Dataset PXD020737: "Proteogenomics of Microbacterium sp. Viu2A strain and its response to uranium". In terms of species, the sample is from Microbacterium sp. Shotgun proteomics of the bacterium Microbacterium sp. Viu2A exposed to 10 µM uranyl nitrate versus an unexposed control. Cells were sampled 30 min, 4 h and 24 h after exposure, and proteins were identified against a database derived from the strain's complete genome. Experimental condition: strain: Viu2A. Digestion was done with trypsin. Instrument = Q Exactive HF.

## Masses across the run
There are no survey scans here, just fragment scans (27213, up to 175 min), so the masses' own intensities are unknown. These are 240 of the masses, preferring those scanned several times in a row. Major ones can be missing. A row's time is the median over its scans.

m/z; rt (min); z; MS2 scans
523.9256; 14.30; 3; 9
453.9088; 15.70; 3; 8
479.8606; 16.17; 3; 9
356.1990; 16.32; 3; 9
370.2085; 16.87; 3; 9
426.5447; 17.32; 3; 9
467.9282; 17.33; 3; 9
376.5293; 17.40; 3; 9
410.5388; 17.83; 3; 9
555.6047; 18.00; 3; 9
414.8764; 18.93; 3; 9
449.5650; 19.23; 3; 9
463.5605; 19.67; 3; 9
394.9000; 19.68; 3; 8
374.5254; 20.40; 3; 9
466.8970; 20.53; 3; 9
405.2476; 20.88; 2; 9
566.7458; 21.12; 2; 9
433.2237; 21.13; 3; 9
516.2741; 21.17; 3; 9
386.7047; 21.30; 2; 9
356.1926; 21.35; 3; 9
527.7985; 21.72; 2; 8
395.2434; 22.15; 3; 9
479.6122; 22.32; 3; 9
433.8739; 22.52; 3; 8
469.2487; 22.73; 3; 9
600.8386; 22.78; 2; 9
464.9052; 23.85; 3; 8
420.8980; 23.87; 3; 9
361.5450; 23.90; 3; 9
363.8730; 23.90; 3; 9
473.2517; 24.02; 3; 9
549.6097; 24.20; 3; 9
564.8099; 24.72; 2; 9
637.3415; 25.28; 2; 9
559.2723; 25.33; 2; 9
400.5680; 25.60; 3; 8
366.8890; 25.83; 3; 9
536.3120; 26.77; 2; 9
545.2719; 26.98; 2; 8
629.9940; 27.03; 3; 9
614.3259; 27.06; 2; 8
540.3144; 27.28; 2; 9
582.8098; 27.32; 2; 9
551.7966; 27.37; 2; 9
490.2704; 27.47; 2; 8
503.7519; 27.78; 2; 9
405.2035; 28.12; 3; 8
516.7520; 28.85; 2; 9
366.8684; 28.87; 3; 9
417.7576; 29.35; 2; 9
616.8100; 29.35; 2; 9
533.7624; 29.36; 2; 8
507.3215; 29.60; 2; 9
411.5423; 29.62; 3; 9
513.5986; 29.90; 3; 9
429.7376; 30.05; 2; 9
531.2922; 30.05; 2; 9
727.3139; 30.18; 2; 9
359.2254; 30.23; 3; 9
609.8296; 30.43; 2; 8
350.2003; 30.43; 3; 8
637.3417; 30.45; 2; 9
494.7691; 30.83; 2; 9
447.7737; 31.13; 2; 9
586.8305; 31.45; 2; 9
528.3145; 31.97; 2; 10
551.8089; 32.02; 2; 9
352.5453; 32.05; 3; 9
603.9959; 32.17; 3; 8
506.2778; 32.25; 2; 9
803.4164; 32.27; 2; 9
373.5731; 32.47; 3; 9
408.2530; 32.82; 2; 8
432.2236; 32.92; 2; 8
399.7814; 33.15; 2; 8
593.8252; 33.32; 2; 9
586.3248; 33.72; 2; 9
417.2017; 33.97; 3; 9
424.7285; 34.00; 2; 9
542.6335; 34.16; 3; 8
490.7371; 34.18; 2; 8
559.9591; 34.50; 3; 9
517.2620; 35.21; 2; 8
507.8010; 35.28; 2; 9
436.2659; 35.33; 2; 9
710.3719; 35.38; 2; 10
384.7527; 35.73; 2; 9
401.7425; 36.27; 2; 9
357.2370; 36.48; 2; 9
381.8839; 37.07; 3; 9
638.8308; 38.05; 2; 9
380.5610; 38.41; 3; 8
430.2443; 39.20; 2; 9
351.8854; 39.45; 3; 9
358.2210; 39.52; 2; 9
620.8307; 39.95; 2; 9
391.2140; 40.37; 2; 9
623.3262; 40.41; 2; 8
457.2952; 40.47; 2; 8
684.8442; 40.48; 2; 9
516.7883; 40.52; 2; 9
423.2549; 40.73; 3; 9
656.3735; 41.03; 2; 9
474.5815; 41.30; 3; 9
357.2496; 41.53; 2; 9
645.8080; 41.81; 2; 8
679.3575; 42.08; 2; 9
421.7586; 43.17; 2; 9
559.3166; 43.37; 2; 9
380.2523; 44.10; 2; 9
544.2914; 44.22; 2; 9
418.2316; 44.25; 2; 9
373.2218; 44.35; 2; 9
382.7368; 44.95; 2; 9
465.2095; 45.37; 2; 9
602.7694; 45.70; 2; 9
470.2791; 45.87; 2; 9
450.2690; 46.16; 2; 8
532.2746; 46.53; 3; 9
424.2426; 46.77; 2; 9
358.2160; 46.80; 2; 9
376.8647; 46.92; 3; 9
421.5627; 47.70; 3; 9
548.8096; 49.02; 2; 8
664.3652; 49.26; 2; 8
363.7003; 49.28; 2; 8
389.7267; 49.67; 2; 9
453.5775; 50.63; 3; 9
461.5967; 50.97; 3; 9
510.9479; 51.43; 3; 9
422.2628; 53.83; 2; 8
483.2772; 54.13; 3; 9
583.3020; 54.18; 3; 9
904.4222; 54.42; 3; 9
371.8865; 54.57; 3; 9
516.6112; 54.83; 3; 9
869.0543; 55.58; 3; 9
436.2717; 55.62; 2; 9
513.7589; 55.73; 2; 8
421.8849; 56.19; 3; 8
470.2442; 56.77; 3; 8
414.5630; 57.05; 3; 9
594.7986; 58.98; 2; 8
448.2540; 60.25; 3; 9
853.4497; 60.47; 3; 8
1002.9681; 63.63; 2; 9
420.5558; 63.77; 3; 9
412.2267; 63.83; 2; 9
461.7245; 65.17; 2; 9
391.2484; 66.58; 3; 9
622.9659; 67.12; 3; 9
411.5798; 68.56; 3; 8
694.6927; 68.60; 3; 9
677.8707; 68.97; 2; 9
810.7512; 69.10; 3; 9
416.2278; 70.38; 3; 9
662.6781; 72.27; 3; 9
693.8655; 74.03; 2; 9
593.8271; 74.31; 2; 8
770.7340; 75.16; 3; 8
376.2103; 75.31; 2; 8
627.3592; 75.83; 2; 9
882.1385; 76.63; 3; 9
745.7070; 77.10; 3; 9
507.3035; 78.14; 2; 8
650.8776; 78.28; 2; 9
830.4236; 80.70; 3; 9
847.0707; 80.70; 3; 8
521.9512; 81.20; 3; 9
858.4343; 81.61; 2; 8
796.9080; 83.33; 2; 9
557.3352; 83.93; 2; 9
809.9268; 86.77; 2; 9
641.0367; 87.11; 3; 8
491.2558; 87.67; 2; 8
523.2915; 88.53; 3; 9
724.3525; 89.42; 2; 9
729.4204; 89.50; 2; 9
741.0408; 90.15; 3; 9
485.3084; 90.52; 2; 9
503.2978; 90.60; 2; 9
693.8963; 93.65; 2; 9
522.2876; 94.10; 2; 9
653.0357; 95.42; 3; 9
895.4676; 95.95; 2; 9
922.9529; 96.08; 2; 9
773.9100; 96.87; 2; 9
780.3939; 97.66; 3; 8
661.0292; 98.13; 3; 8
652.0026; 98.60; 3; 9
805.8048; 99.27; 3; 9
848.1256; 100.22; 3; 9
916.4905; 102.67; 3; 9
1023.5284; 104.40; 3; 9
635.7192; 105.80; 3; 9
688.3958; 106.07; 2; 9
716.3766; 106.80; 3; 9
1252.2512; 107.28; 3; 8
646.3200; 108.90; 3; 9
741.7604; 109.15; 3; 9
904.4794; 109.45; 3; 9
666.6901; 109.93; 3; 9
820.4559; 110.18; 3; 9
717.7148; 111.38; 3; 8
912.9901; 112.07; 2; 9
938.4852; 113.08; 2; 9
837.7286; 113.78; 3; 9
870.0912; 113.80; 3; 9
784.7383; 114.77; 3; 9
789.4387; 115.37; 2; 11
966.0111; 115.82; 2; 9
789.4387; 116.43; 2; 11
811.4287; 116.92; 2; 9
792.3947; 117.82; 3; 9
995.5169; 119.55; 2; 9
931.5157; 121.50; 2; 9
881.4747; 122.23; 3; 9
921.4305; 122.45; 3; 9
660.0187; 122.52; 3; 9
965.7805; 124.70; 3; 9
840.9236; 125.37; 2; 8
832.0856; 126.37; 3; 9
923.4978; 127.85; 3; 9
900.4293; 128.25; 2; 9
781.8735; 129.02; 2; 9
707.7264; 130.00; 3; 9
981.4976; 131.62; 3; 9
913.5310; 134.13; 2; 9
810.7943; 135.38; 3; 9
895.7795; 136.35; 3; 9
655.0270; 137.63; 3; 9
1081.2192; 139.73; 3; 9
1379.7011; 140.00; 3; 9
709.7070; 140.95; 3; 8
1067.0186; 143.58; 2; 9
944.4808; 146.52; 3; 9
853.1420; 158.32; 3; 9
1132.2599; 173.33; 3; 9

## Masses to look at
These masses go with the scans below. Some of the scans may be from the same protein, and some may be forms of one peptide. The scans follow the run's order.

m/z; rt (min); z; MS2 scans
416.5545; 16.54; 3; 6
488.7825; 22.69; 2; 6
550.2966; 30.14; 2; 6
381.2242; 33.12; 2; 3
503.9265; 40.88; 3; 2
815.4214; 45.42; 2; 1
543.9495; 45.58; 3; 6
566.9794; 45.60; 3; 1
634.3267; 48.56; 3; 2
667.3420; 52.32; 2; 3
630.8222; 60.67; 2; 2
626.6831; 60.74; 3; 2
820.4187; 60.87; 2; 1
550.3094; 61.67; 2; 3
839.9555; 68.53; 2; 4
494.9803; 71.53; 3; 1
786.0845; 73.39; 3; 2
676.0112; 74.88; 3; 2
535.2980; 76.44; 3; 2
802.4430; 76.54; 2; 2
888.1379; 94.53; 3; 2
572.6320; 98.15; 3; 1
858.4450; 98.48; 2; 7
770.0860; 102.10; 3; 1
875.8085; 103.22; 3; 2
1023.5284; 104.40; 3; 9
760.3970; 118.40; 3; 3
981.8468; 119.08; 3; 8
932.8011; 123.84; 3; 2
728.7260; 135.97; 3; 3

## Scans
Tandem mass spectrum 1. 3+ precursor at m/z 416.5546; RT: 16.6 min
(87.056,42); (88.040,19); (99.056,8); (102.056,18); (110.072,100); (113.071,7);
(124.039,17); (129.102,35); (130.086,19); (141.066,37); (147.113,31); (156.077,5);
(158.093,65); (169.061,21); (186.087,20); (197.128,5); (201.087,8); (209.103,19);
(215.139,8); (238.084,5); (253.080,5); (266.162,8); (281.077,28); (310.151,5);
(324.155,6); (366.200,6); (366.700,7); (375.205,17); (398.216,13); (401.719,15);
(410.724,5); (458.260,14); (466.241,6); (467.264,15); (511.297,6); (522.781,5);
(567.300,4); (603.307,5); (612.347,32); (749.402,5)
Candidate: NAELAHTLNHK (very strong)
Protein: Dihydrolipoyl dehydrogenase (lpdA, A0ACD4B9U1, Microbacterium maritypicum)
Fragment matches: 87.056: a1, 102.056: Imm-E, 110.072: Imm-H, 129.102: y1-H2O, 130.086: y1-NH3, 147.113: y1, 158.093: a2, 169.061: b2-NH3, 186.087: b2, 197.128: int. TL-H2O, 201.087: int. AE, 209.103: int. AH, 215.139: int. TL, 266.162: y2-H2O, 310.151: int. AHT, 366.200: y6-H2O 2+, 375.205: y6 2+, 398.216: y3, 401.719: y7-H2O 2+, 410.724: y7 2+, 458.260: y8-H2O 2+, 466.241: int. HTLN, 467.264: y8 2+, 511.297: y4, 522.781: y9-H2O 2+, 567.300: y10 2+, 612.347: y5, 749.402: y6

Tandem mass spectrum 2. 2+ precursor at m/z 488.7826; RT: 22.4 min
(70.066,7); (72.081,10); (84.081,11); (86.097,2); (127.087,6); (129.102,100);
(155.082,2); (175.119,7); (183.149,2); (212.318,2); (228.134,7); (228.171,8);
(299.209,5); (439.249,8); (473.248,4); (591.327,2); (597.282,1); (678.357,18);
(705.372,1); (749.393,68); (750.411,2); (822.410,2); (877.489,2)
Candidate: VKASTPFAR (very strong)
Protein: F0F1 ATP synthase subunit gamma (NMQ05_10725, A0ACD4B256, Microbacterium maritypicum)
Fragment matches: 70.066: Imm-P, 72.081: Imm-V, 84.081: Imm-K-NH3, 175.119: y1, 228.171: b2, 299.209: b3, 439.249: y8 2+, 473.248: y4-NH3, 591.327: y5, 678.357: y6, 749.393: y7, 877.489: y8

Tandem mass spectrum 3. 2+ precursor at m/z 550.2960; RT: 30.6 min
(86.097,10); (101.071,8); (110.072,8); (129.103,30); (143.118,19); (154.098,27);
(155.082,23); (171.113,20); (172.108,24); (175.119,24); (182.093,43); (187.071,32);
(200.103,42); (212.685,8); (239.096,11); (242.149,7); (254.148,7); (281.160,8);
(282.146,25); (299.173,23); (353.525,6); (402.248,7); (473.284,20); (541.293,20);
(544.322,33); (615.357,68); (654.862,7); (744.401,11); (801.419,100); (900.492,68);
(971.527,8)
Candidate: QAVGEAAANIR (very strong)
Protein: Large ribosomal subunit protein uL6 (rplF, A0AAD3X3L4, Microbacterium maritypicum)
Fragment matches: 86.097: Imm-L/I, 101.071: a1, 143.118: int. AV-CO, 171.113: int. AV, 172.108: a2, 175.119: y1, 182.093: b2-H2O, 187.071: int. GE, 200.103: b2, 281.160: b3-H2O, 282.146: b3-NH3, 299.173: b3, 402.248: y3, 473.284: y4, 541.293: prec-H2O 2+, 544.322: y5, 615.357: y6, 744.401: y7, 801.419: y8, 900.492: y9, 971.527: y10

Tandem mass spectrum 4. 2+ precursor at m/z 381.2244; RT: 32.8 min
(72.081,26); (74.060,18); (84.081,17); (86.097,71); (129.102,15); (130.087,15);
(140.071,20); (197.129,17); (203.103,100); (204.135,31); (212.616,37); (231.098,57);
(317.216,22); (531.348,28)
Candidate: TELTLGK (very strong)
Protein: Alpha-ketoacid dehydrogenase subunit beta (NMQ05_09280, A0ACD4B147, Microbacterium maritypicum)
Fragment matches: 74.060: a1, 84.081: Imm-K-NH3, 86.097: Imm-L/I, 129.102: y1-H2O, 130.087: y1-NH3, 203.103: a2, 204.135: y2, 231.098: b2, 317.216: y3, 531.348: y5

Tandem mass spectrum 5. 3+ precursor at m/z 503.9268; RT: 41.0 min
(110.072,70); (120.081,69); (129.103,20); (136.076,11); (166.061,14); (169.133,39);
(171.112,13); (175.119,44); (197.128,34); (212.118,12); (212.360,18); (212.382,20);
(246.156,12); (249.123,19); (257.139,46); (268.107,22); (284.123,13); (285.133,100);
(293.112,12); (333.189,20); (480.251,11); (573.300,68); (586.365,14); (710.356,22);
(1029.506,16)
Candidate: FHPVFTAHPTEAR (very strong)
Protein: Phosphoenolpyruvate carboxylase (ppc, A0A4Y4BB56, Microbacterium maritypicum)
Fragment matches: 110.072: Imm-H, 120.081: Imm-F, 169.133: int. PV-CO, 175.119: y1, 197.128: int. PV, 246.156: y2, 249.123: int. FT, 257.139: a2, 285.133: b2, 573.300: y5, 710.356: y6, 1029.506: y9

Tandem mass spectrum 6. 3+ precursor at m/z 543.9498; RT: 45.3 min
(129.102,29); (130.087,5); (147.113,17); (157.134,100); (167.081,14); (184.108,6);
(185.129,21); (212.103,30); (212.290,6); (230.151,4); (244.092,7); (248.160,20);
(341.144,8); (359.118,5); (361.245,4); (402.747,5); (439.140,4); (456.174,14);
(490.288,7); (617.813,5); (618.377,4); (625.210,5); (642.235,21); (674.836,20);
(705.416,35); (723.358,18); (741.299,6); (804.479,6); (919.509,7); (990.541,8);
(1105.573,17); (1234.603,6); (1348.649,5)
Candidate: ALPNEDADVSKEITK (very strong)
Protein: Dihydrolipoyl dehydrogenase (lpdA, A0ACD4B9U1, Microbacterium maritypicum)
Fragment matches: 129.102: y1-H2O, 130.087: y1-NH3, 147.113: y1, 157.134: a2, 184.108: int. PN-CO, 185.129: b2, 212.103: int. PN, 230.151: y2-H2O, 244.092: int. NE, 248.160: y2, 341.144: int. PNE, 359.118: int. NED, 361.245: y3, 402.747: y7 2+, 456.174: int. PNED, 490.288: y4, 617.813: y11 2+, 618.377: y5, 642.235: int. PNEDAD, 674.836: y12 2+, 705.416: y6, 723.358: y13 2+, 804.479: y7, 919.509: y8, 990.541: y9, 1105.573: y10, 1234.603: y11, 1348.649: y12

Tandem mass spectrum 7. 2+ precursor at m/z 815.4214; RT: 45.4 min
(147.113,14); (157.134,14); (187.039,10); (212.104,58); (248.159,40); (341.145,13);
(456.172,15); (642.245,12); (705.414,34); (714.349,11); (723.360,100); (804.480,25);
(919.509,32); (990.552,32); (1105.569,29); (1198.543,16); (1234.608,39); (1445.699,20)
The same neutral mass as scan 6, at another charge and at about the same time. Shared peaks include that scan's y2, y6, y7, y8, y9, y10, y11 and y13 2+.
Candidate: ALPNEDADVSKEITK (very strong)
Protein: Dihydrolipoyl dehydrogenase (lpdA, A0ACD4B9U1, Microbacterium maritypicum)
Fragment matches: 147.113: y1, 157.134: a2, 212.104: int. PN, 248.159: y2, 341.145: int. PNE, 456.172: int. PNED, 705.414: y6, 714.349: y13-H2O 2+, 723.360: y13 2+, 804.480: y7, 919.509: y8, 990.552: y9, 1105.569: y10, 1234.608: y11, 1445.699: y13

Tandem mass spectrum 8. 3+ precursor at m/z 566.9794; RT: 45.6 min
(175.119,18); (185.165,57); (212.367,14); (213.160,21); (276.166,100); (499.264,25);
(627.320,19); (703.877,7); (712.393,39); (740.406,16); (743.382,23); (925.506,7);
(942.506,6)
Candidate: RLNDAGIPTTLRDTR (strong)
Protein: Probable dual-specificity RNA methyltransferase RlmN (rlmN, A0A4Y4BAH4, Microbacterium maritypicum)
Fragment matches: 175.119: y1, 276.166: y2, 499.264: b4, 627.320: b6, 703.877: b13-NH3 2+, 712.393: b13 2+, 740.406: b7, 942.506: y8-NH3

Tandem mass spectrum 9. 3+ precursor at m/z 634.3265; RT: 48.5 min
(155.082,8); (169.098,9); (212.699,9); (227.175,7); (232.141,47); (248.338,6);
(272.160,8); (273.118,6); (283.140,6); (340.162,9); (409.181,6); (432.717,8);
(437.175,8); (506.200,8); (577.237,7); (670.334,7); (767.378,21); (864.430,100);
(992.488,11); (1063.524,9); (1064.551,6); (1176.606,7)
Candidate: GGGPANSAILAQPPHSVDGR (strong)
Protein: Phosphoenolpyruvate carboxylase (ppc, A0A4Y4BB56, Microbacterium maritypicum)
Fragment matches: 155.082: int. GP, 169.098: int. PA, 227.175: int. IL, 232.141: y2, 272.160: int. SAI, 273.118: int. ANS, 283.140: int. PAN, 340.162: b5, 432.717: y8 2+, 437.175: b6-NH3, 670.334: y6, 767.378: y7, 864.430: y8, 992.488: y9, 1063.524: y10, 1176.606: y11

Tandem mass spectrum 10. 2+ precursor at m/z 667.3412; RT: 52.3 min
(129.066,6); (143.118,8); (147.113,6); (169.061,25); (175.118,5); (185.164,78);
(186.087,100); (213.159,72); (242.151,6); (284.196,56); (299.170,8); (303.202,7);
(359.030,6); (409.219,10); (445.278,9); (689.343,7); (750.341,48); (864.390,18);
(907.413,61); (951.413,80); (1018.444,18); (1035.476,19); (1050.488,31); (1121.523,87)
Candidate: VIAVSNPEDAYR (very strong)
Protein: Alpha-ketoacid dehydrogenase subunit beta (NMQ05_09280, A0ACD4B147, Microbacterium maritypicum)
Fragment matches: 175.118: y1, 185.164: a2, 213.159: b2, 284.196: b3, 409.219: y3, 750.341: y6, 864.390: y7, 951.413: y8, 1050.488: y9, 1121.523: y10

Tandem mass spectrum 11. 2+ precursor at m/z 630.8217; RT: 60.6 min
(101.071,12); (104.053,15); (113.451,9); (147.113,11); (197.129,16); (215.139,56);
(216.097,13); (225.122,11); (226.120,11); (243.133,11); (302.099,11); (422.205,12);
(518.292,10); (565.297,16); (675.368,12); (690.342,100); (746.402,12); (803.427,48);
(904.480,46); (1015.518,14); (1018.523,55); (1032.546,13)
Candidate: EINTLGDELTR (strong)
Protein: Flagellin (F6W70_14100, A0AAD3X1E7, Microbacterium maritypicum)
Fragment matches: 215.139: a2, 216.097: int. NT, 225.122: b2-H2O, 243.133: b2, 302.099: int. GDE, 518.292: y4, 690.342: y6, 803.427: y7, 904.480: y8, 1018.523: y9

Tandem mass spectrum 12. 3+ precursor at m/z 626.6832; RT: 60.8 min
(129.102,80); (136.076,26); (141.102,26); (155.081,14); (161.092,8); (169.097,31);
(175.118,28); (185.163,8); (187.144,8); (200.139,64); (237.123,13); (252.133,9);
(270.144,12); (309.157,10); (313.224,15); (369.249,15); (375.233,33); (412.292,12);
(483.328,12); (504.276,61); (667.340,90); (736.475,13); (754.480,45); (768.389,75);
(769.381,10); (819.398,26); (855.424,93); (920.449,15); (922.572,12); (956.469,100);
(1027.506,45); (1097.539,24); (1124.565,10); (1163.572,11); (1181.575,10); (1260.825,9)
Candidate: AKIVATLGPATSTYETVR (very strong)
Protein: Pyruvate kinase (pyk, A0AAD4A091, Microbacterium maritypicum)
Fragment matches: 136.076: Imm-Y, 141.102: int. PA-CO, 155.081: int. GP, 169.097: int. PA, 175.118: y1, 200.139: b2, 252.133: int. PAT-H2O, 270.144: int. PAT, 313.224: b3, 375.233: y3, 412.292: b4, 483.328: b5, 504.276: y4, 667.340: y5, 736.475: b8-H2O, 754.480: b8, 768.389: y6, 855.424: y7, 922.572: b10, 956.469: y8, 1027.506: y9, 1124.565: y10, 1163.572: y11-H2O, 1181.575: y11

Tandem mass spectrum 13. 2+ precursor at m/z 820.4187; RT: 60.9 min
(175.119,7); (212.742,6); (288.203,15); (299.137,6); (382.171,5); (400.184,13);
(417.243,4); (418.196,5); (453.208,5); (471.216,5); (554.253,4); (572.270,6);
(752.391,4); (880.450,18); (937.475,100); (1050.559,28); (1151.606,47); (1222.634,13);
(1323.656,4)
Candidate: ATSGTATIGGATYAELR (very strong)
Protein: ATP-binding cassette domain-containing protein (PWF71_15430, A0AAJ6AMQ3, Microbacterium maritypicum)
Fragment matches: 175.119: y1, 288.203: y2, 299.137: b4-H2O, 400.184: b5-H2O, 417.243: y3, 418.196: b5, 471.216: b6-H2O, 572.270: b7-H2O, 752.391: y6, 880.450: y8, 937.475: y9, 1050.559: y10, 1151.606: y11, 1222.634: y12

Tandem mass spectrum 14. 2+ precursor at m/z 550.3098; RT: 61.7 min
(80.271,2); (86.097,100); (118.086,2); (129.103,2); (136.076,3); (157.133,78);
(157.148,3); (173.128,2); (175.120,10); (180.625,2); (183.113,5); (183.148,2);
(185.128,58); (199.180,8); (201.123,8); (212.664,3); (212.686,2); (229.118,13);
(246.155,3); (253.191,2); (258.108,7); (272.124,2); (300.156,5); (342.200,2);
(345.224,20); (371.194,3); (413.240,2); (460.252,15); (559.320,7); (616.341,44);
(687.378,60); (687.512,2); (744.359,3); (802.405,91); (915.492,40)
Candidate: ALIDAGVDVAR (strong) / AIIDAGVDVAR (very weak)
Leucine and isoleucine cannot be told apart here.
Protein: Pyruvate kinase (pyk, A0AAD4A091, Microbacterium maritypicum)
Fragment matches (first sequence): 86.097: Imm-L/I, 157.133: a2, 175.120: y1, 185.128: b2, 201.123: int. ID-CO, 229.118: int. ID, 246.155: y2, 272.124: int. GVD, 300.156: int. IDA, 342.200: int. LID, 345.224: y3, 371.194: int. GVDV, 413.240: b4, 460.252: y4, 559.320: y5, 616.341: y6, 687.378: y7, 802.405: y8, 915.492: y9

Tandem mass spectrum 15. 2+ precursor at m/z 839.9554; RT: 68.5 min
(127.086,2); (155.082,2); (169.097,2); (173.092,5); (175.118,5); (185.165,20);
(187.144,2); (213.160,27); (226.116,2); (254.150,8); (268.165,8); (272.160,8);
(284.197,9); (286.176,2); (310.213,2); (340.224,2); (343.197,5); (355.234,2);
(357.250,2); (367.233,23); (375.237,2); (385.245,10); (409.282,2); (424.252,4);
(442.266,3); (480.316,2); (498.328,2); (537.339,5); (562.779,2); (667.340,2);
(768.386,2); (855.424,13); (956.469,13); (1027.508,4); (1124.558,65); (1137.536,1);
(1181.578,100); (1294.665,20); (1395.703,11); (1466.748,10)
Relative to scan 12, the neutral mass is about 199.13 Da lighter. Recurring here: scan 12's y3, y5, y6, y7, y8, y9, y10 and y11. Moved by the same mass: that scan's b4 to 213.160 (b2 here), b5 to 284.197 (b3 here).
Candidate: IVATLGPATSTYETVR (very strong)
Protein: Pyruvate kinase (pyk, A0AAD4A091, Microbacterium maritypicum)
Fragment matches: 127.086: int. GP-CO, 155.082: int. GP, 169.097: int. PA, 173.092: int. AT, 175.118: y1, 185.165: a2, 213.160: b2, 254.150: int. VAT-H2O, 268.165: int. LGP, 272.160: int. VAT, 284.197: b3, 286.176: int. ATL, 343.197: int. ATLG, 357.250: a4, 367.233: b4-H2O, 375.237: y3, 385.245: b4, 480.316: b5-H2O, 498.328: b5, 537.339: b6-H2O, 562.779: y10 2+, 667.340: y5, 768.386: y6, 855.424: y7, 956.469: y8, 1027.508: y9, 1124.558: y10, 1181.578: y11, 1294.665: y12, 1395.703: y13, 1466.748: y14

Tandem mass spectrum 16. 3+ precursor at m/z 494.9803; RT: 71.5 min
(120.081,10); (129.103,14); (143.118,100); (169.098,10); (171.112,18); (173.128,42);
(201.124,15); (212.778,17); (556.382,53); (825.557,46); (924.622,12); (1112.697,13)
Candidate: GITVSTVGLVPAIKK (strong)
Protein: Probable dual-specificity RNA methyltransferase RlmN (rlmN, A0A4Y4BAH4, Microbacterium maritypicum)
Fragment matches: 129.103: y1-H2O, 143.118: a2, 169.098: int. PA, 171.112: b2, 173.128: int. TV-CO, 201.124: int. TV, 556.382: y5, 825.557: y8, 924.622: y9, 1112.697: y11

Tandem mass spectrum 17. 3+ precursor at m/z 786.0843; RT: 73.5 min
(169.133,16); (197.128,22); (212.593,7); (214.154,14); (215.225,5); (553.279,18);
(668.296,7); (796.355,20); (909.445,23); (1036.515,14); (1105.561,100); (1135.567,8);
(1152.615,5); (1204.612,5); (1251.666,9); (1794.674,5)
Candidate: QLGNLNREQVVPVIQDTYNR (strong)
Protein: DNA helicase (MLI01_01330, A0A4Y4B0K4, Microbacterium maritypicum)
Fragment matches: 169.133: int. VP-CO, 197.128: int. VP, 214.154: a2, 553.279: y4, 668.296: y5, 796.355: y6, 909.445: y7, 1036.515: b9-NH3, 1105.561: y9, 1135.567: b10-NH3, 1152.615: b10, 1204.612: y10, 1251.666: b11

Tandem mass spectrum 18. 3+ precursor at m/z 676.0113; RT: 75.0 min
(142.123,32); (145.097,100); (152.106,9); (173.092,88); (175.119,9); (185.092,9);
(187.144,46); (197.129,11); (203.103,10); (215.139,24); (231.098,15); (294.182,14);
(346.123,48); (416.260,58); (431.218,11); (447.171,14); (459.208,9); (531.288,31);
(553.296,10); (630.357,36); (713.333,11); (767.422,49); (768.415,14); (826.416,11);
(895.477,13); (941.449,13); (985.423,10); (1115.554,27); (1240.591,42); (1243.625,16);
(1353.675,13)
Candidate: ITTEDIIGNKDIC[Carbamidomethyl]GTTFK (strong)
Protein: Pyruvate kinase (pyk, A0AAD4A091, Microbacterium maritypicum)
Fragment matches: 187.144: a2, 197.129: b2-H2O, 215.139: b2, 294.182: y2, 346.123: int. TED, 447.171: int. TTED, 459.208: int. TEDI, 553.296: y5, 713.333: y6, 768.415: b7-H2O, 826.416: y7, 941.449: y8, 1240.591: y11, 1353.675: y12

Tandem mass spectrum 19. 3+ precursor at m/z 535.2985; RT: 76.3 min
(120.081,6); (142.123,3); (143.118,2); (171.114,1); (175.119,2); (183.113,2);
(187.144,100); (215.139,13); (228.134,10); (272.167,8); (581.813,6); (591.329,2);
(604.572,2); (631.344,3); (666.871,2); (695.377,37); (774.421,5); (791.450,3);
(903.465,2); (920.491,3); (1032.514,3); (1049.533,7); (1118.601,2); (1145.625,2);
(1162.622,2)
Candidate: TIGAVLEETVYRPR (very strong)
Protein: ATP-binding cassette domain-containing protein (PWF71_15430, A0AAJ6AMQ3, Microbacterium maritypicum)
Fragment matches: 143.118: int. IG-CO, 171.114: int. IG, 175.119: y1, 187.144: a2, 215.139: b2, 228.134: int. GAV, 272.167: y2, 581.813: y9 2+, 591.329: y4, 631.344: y10 2+, 666.871: b12 2+, 695.377: y12 2+, 774.421: y6-NH3, 791.450: y6, 903.465: y7-NH3, 920.491: y7, 1032.514: y8-NH3, 1049.533: y8, 1162.622: y9

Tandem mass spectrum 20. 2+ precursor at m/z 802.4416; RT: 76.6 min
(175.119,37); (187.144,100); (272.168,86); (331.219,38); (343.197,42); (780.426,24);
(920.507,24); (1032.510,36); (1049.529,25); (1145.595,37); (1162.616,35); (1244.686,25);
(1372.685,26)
Same neutral mass as scan 19, at another charge and at about the same time. Recurring here: scan 19's y1, y2, y7, y8 and y9.
Candidate: TIGAVLEETVYRPR (strong)
Protein: ATP-binding cassette domain-containing protein (PWF71_15430, A0AAJ6AMQ3, Microbacterium maritypicum)
Fragment matches: 175.119: y1, 187.144: a2, 272.168: y2, 343.197: b4, 920.507: y7, 1032.510: y8-NH3, 1049.529: y8, 1145.595: y9-NH3, 1162.616: y9, 1244.686: y10-NH3

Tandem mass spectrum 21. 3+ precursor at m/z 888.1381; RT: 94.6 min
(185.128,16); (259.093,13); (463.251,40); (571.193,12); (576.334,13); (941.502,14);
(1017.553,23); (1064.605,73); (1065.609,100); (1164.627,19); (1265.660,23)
Candidate: AISVAKADGQVEEVTFDNVIIATGSK (strong)
Protein: Dihydrolipoyl dehydrogenase (lpdA, A0ACD4B9U1, Microbacterium maritypicum)
Fragment matches: 185.128: b2, 259.093: int. EE, 463.251: y5, 576.334: y6, 941.502: b10, 1017.553: y10, 1164.627: y11, 1265.660: y12

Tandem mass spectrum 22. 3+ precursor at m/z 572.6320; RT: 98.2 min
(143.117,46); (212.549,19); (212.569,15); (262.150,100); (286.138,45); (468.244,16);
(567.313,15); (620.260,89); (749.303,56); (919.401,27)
Candidate: VGEVLSLVGLEGEGDSR (strong)
Protein: ATP-binding cassette domain-containing protein (PWF71_15430, A0AAJ6AMQ3, Microbacterium maritypicum)
Fragment matches: 262.150: y2, 286.138: b3, 567.313: b6-H2O, 620.260: y6, 749.303: y7, 919.401: y9

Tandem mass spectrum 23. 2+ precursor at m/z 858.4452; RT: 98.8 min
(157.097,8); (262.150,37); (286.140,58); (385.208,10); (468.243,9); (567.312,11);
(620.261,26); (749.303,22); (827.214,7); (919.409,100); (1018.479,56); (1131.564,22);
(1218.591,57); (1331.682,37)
Same neutral mass as scan 22, in a different charge state. Recurring here: that scan's b3, y2, y6, y7 and y9.
Candidate: VGEVLSLVGLEGEGDSR (very strong)
Protein: ATP-binding cassette domain-containing protein (PWF71_15430, A0AAJ6AMQ3, Microbacterium maritypicum)
Fragment matches: 157.097: b2, 262.150: y2, 286.140: b3, 385.208: b4, 567.312: b6-H2O, 620.261: y6, 749.303: y7, 919.409: y9, 1018.479: y10, 1131.564: y11, 1218.591: y12, 1331.682: y13

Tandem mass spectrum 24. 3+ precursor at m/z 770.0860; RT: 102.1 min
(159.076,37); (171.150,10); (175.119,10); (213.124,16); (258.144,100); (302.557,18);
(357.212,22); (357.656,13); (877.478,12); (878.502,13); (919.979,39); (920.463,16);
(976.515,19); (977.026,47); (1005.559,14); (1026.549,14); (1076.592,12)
Candidate: SAVVIFSSDRGLAGAFNSQILR (strong)
Protein: F0F1 ATP synthase subunit gamma (NMQ05_10725, A0ACD4B256, Microbacterium maritypicum)
Fragment matches: 159.076: b2, 175.119: y1, 258.144: b3, 357.212: b4, 877.478: y7, 919.979: y17 2+, 976.515: y18 2+, 1005.559: y9, 1076.592: y10

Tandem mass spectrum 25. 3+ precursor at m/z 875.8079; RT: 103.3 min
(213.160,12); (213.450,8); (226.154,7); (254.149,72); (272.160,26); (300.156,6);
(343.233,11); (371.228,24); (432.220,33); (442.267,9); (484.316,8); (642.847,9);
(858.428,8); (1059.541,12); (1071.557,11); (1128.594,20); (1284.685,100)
Candidate: GTLVLASGIETLADPKGGSVIVDAADR (weak)
Protein: ATP-binding cassette domain-containing protein (PWF71_15430, A0AAJ6AMQ3, Microbacterium maritypicum), if the peptide is right
Fragment matches: 213.160: int. LV, 226.154: int. PK, 254.149: b3-H2O, 272.160: b3, 300.156: int. GIE, 343.233: a4, 371.228: b4, 432.220: y4, 484.316: b5, 642.847: y13 2+, 1059.541: y11, 1071.557: y22 2+, 1284.685: y13

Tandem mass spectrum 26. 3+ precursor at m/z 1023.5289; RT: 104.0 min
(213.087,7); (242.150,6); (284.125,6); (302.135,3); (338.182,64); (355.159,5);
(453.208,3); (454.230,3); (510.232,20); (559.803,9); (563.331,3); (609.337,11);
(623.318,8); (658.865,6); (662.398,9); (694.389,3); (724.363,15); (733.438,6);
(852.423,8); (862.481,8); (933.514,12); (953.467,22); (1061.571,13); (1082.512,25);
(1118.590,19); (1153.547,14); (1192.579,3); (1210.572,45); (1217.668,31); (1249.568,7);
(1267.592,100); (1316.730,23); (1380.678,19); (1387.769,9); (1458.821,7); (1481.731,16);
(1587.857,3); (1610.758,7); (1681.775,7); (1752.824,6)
Candidate: LQLAHVAEAQGVVAAETIGGAETQTLGDYR (very strong)
Protein: Dihydrolipoyl dehydrogenase (lpdA, A0ACD4B9U1, Microbacterium maritypicum)
Fragment matches: 242.150: b2, 284.125: int. AET-H2O, 302.135: int. AET, 338.182: y2, 453.208: y3, 510.232: y4, 559.803: b11 2+, 563.331: b5, 609.337: b12 2+, 623.318: y5, 658.865: b13 2+, 662.398: b6, 694.389: b14 2+, 724.363: y6, 733.438: b7, 852.423: y7, 862.481: b8, 933.514: b9, 953.467: y8, 1061.571: b10, 1082.512: y9, 1118.590: b11, 1153.547: y10, 1210.572: y11, 1217.668: b12, 1249.568: y12-H2O, 1267.592: y12, 1316.730: b13, 1380.678: y13, 1387.769: b14, 1458.821: b15, 1481.731: y14, 1587.857: b16, 1610.758: y15, 1752.824: y17

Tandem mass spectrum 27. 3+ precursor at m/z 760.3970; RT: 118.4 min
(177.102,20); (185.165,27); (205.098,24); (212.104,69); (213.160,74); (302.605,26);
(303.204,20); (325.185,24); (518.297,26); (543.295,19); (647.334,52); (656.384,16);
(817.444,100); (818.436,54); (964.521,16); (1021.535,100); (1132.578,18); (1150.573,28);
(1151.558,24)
Candidate: VLMSVGFAPNIEGFGLENTGVK (strong)
Protein: Dihydrolipoyl dehydrogenase (lpdA, A0ACD4B9U1, Microbacterium maritypicum)
Fragment matches: 177.102: int. GF-CO, 185.165: a2, 205.098: int. GF, 212.104: int. PN, 213.160: b2, 303.204: y3, 325.185: int. PNI, 518.297: y5, 647.334: y6, 817.444: y8, 964.521: y9, 1021.535: y10, 1132.578: y11-H2O, 1150.573: y11

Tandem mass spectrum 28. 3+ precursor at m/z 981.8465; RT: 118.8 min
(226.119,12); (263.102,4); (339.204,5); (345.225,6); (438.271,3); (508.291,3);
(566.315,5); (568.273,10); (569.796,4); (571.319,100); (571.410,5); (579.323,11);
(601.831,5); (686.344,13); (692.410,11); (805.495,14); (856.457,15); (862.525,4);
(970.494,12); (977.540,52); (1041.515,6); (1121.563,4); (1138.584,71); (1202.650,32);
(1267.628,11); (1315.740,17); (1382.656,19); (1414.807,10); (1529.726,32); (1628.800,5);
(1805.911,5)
Candidate: LSVAHALLGDPGALVFDEPANGLDPEGIR (very strong)
Protein: ATP-binding cassette domain-containing protein (PWF71_15430, A0AAJ6AMQ3, Microbacterium maritypicum)
Fragment matches: 226.119: int. PGA, 263.102: int. FD, 339.204: int. PGAL, 345.225: y3, 438.271: int. PGALV, 508.291: b5, 566.315: b12 2+, 568.273: int. PANGLD, 569.796: y11 2+, 571.319: y5, 579.323: b6, 601.831: b13 2+, 686.344: y6, 692.410: b7, 805.495: b8, 856.457: y8, 862.525: b9, 970.494: y9, 977.540: b10, 1121.563: y11-NH3, 1138.584: y11, 1202.650: b13, 1267.628: y12, 1315.740: b14, 1382.656: y13, 1414.807: b15, 1529.726: y14, 1628.800: y15

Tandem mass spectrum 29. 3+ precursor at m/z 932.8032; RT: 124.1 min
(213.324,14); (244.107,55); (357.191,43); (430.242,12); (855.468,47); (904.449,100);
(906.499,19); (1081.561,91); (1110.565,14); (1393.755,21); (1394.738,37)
Candidate: ADPTSPSEIVLLFDETPEPSQLPASR (weak)
Protein: 3-hydroxyisobutyryl-CoA hydrolase (MLI01_23410, A0A4Y4B730, Microbacterium maritypicum), if the peptide is right
Fragment matches: 430.242: y4, 855.468: y8, 1081.561: y10, 1110.565: b11

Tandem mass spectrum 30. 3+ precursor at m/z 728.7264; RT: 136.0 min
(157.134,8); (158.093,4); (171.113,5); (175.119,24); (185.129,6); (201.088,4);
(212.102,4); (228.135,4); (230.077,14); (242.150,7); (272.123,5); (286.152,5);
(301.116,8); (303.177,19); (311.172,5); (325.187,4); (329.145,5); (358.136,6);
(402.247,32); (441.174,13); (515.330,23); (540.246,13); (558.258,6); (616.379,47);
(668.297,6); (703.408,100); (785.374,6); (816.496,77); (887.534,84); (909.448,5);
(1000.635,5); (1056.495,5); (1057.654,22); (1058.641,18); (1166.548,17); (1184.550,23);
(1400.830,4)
Candidate: GGDAGTVGAVAAEAGIALSTLVQR (very strong)
Protein: ATP-binding cassette domain-containing protein (PWF71_15430, A0AAJ6AMQ3, Microbacterium maritypicum)
Fragment matches: 157.134: int. IA-CO, 158.093: y1-NH3, 171.113: int. AV, 175.119: y1, 185.129: int. IA, 201.088: int. AE, 228.135: int. VQ, 230.077: b3, 242.150: int. AVA, 272.123: int. AAE, 286.152: y2-NH3, 301.116: b4, 303.177: y2, 329.145: int. AEAG, 358.136: b5, 402.247: y3, 441.174: b6-H2O, 515.330: y4, 540.246: b7-H2O, 558.258: b7, 616.379: y5, 668.297: b9-H2O, 703.408: y6, 785.374: b10, 816.496: y7, 887.534: y8, 909.448: b12-H2O, 1056.495: b13, 1166.548: b15-H2O, 1184.550: b15

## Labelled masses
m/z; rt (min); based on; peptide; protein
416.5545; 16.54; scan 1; NAELAHTLNHK; lpdA
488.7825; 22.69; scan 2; VKASTPFAR; F0F1 ATP synthase subunit gamma (A0ACD4B256)
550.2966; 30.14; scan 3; QAVGEAAANIR; rplF
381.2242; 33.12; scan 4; TELTLGK; Alpha-ketoacid dehydrogenase subunit beta (A0ACD4B147)
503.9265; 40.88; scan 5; FHPVFTAHPTEAR; ppc
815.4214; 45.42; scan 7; ALPNEDADVSKEITK; lpdA
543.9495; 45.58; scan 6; ALPNEDADVSKEITK; lpdA
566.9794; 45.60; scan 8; RLNDAGIPTTLRDTR; rlmN
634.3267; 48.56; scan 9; GGGPANSAILAQPPHSVDGR; ppc
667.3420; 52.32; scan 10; VIAVSNPEDAYR; Alpha-ketoacid dehydrogenase subunit beta (A0ACD4B147)
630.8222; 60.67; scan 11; EINTLGDELTR; Flagellin (A0AAD3X1E7)
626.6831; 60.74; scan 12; AKIVATLGPATSTYETVR; pyk
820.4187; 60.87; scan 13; ATSGTATIGGATYAELR; ATP-binding cassette domain-containing protein (A0AAJ6AMQ3)
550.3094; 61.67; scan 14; ALIDAGVDVAR; pyk
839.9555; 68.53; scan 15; IVATLGPATSTYETVR; pyk
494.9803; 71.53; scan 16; GITVSTVGLVPAIKK; rlmN
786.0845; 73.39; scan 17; QLGNLNREQVVPVIQDTYNR; DNA helicase (A0A4Y4B0K4)
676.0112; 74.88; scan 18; ITTEDIIGNKDIC[Carbamidomethyl]GTTFK; pyk
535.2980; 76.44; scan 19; TIGAVLEETVYRPR; ATP-binding cassette domain-containing protein (A0AAJ6AMQ3)
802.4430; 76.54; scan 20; TIGAVLEETVYRPR; ATP-binding cassette domain-containing protein (A0AAJ6AMQ3)
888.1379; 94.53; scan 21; AISVAKADGQVEEVTFDNVIIATGSK; lpdA
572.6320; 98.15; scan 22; VGEVLSLVGLEGEGDSR; ATP-binding cassette domain-containing protein (A0AAJ6AMQ3)
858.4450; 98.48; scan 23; VGEVLSLVGLEGEGDSR; ATP-binding cassette domain-containing protein (A0AAJ6AMQ3)
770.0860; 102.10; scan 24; SAVVIFSSDRGLAGAFNSQILR; F0F1 ATP synthase subunit gamma (A0ACD4B256)
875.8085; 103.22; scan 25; GTLVLASGIETLADPKGGSVIVDAADR (uncertain); ATP-binding cassette domain-containing protein (A0AAJ6AMQ3), if the peptide is right
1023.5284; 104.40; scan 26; LQLAHVAEAQGVVAAETIGGAETQTLGDYR; lpdA
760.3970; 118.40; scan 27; VLMSVGFAPNIEGFGLENTGVK; lpdA
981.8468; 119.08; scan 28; LSVAHALLGDPGALVFDEPANGLDPEGIR; ATP-binding cassette domain-containing protein (A0AAJ6AMQ3)
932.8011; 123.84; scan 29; ADPTSPSEIVLLFDETPEPSQLPASR (uncertain); 3-hydroxyisobutyryl-CoA hydrolase (A0A4Y4B730), if the peptide is right
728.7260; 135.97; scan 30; GGDAGTVGAVAAEAGIALSTLVQR; ATP-binding cassette domain-containing protein (A0AAJ6AMQ3)

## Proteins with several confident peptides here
- Scans 1, 6, 7, 21, 26 and 27: 5 peptides of Dihydrolipoyl dehydrogenase (lpdA, A0ACD4B9U1, Microbacterium maritypicum). These scans cover residues 55-65, 120-145, 206-220, 264-285 and 315-344 of its 465 residues.
- Scans 2 and 24: 2 peptides of F0F1 ATP synthase subunit gamma (NMQ05_10725, A0ACD4B256, Microbacterium maritypicum). These scans cover residues 40-48 and 77-98 of its 298 residues.
- Scans 4 and 10: 2 peptides of Alpha-ketoacid dehydrogenase subunit beta (NMQ05_09280, A0ACD4B147, Microbacterium maritypicum). These scans cover residues 2-8 and 145-156 of its 336 residues.
- Scans 5 and 9: 2 peptides of Phosphoenolpyruvate carboxylase (ppc, A0A4Y4BB56, Microbacterium maritypicum). These scans cover residues 160-172 and 602-621 of its 897 residues.
- Scans 8 and 16: 2 peptides of Probable dual-specificity RNA methyltransferase RlmN (rlmN, A0A4Y4BAH4, Microbacterium maritypicum). These scans cover residues 267-281 and 394-408 of its 433 residues.
- Scans 12, 14, 15 and 18: 4 peptides of Pyruvate kinase (pyk, A0AAD4A091, Microbacterium maritypicum). These scans cover residues 4-32 and 92-109 of its 482 residues.
- Scans 13, 19, 20, 22, 23, 28 and 30: 5 peptides of ATP-binding cassette domain-containing protein (PWF71_15430, A0AAJ6AMQ3, Microbacterium maritypicum). These scans cover residues 58-74, 79-92, 113-129, 141-169 and 259-282 of its 666 residues. Scan 25 may belong here too.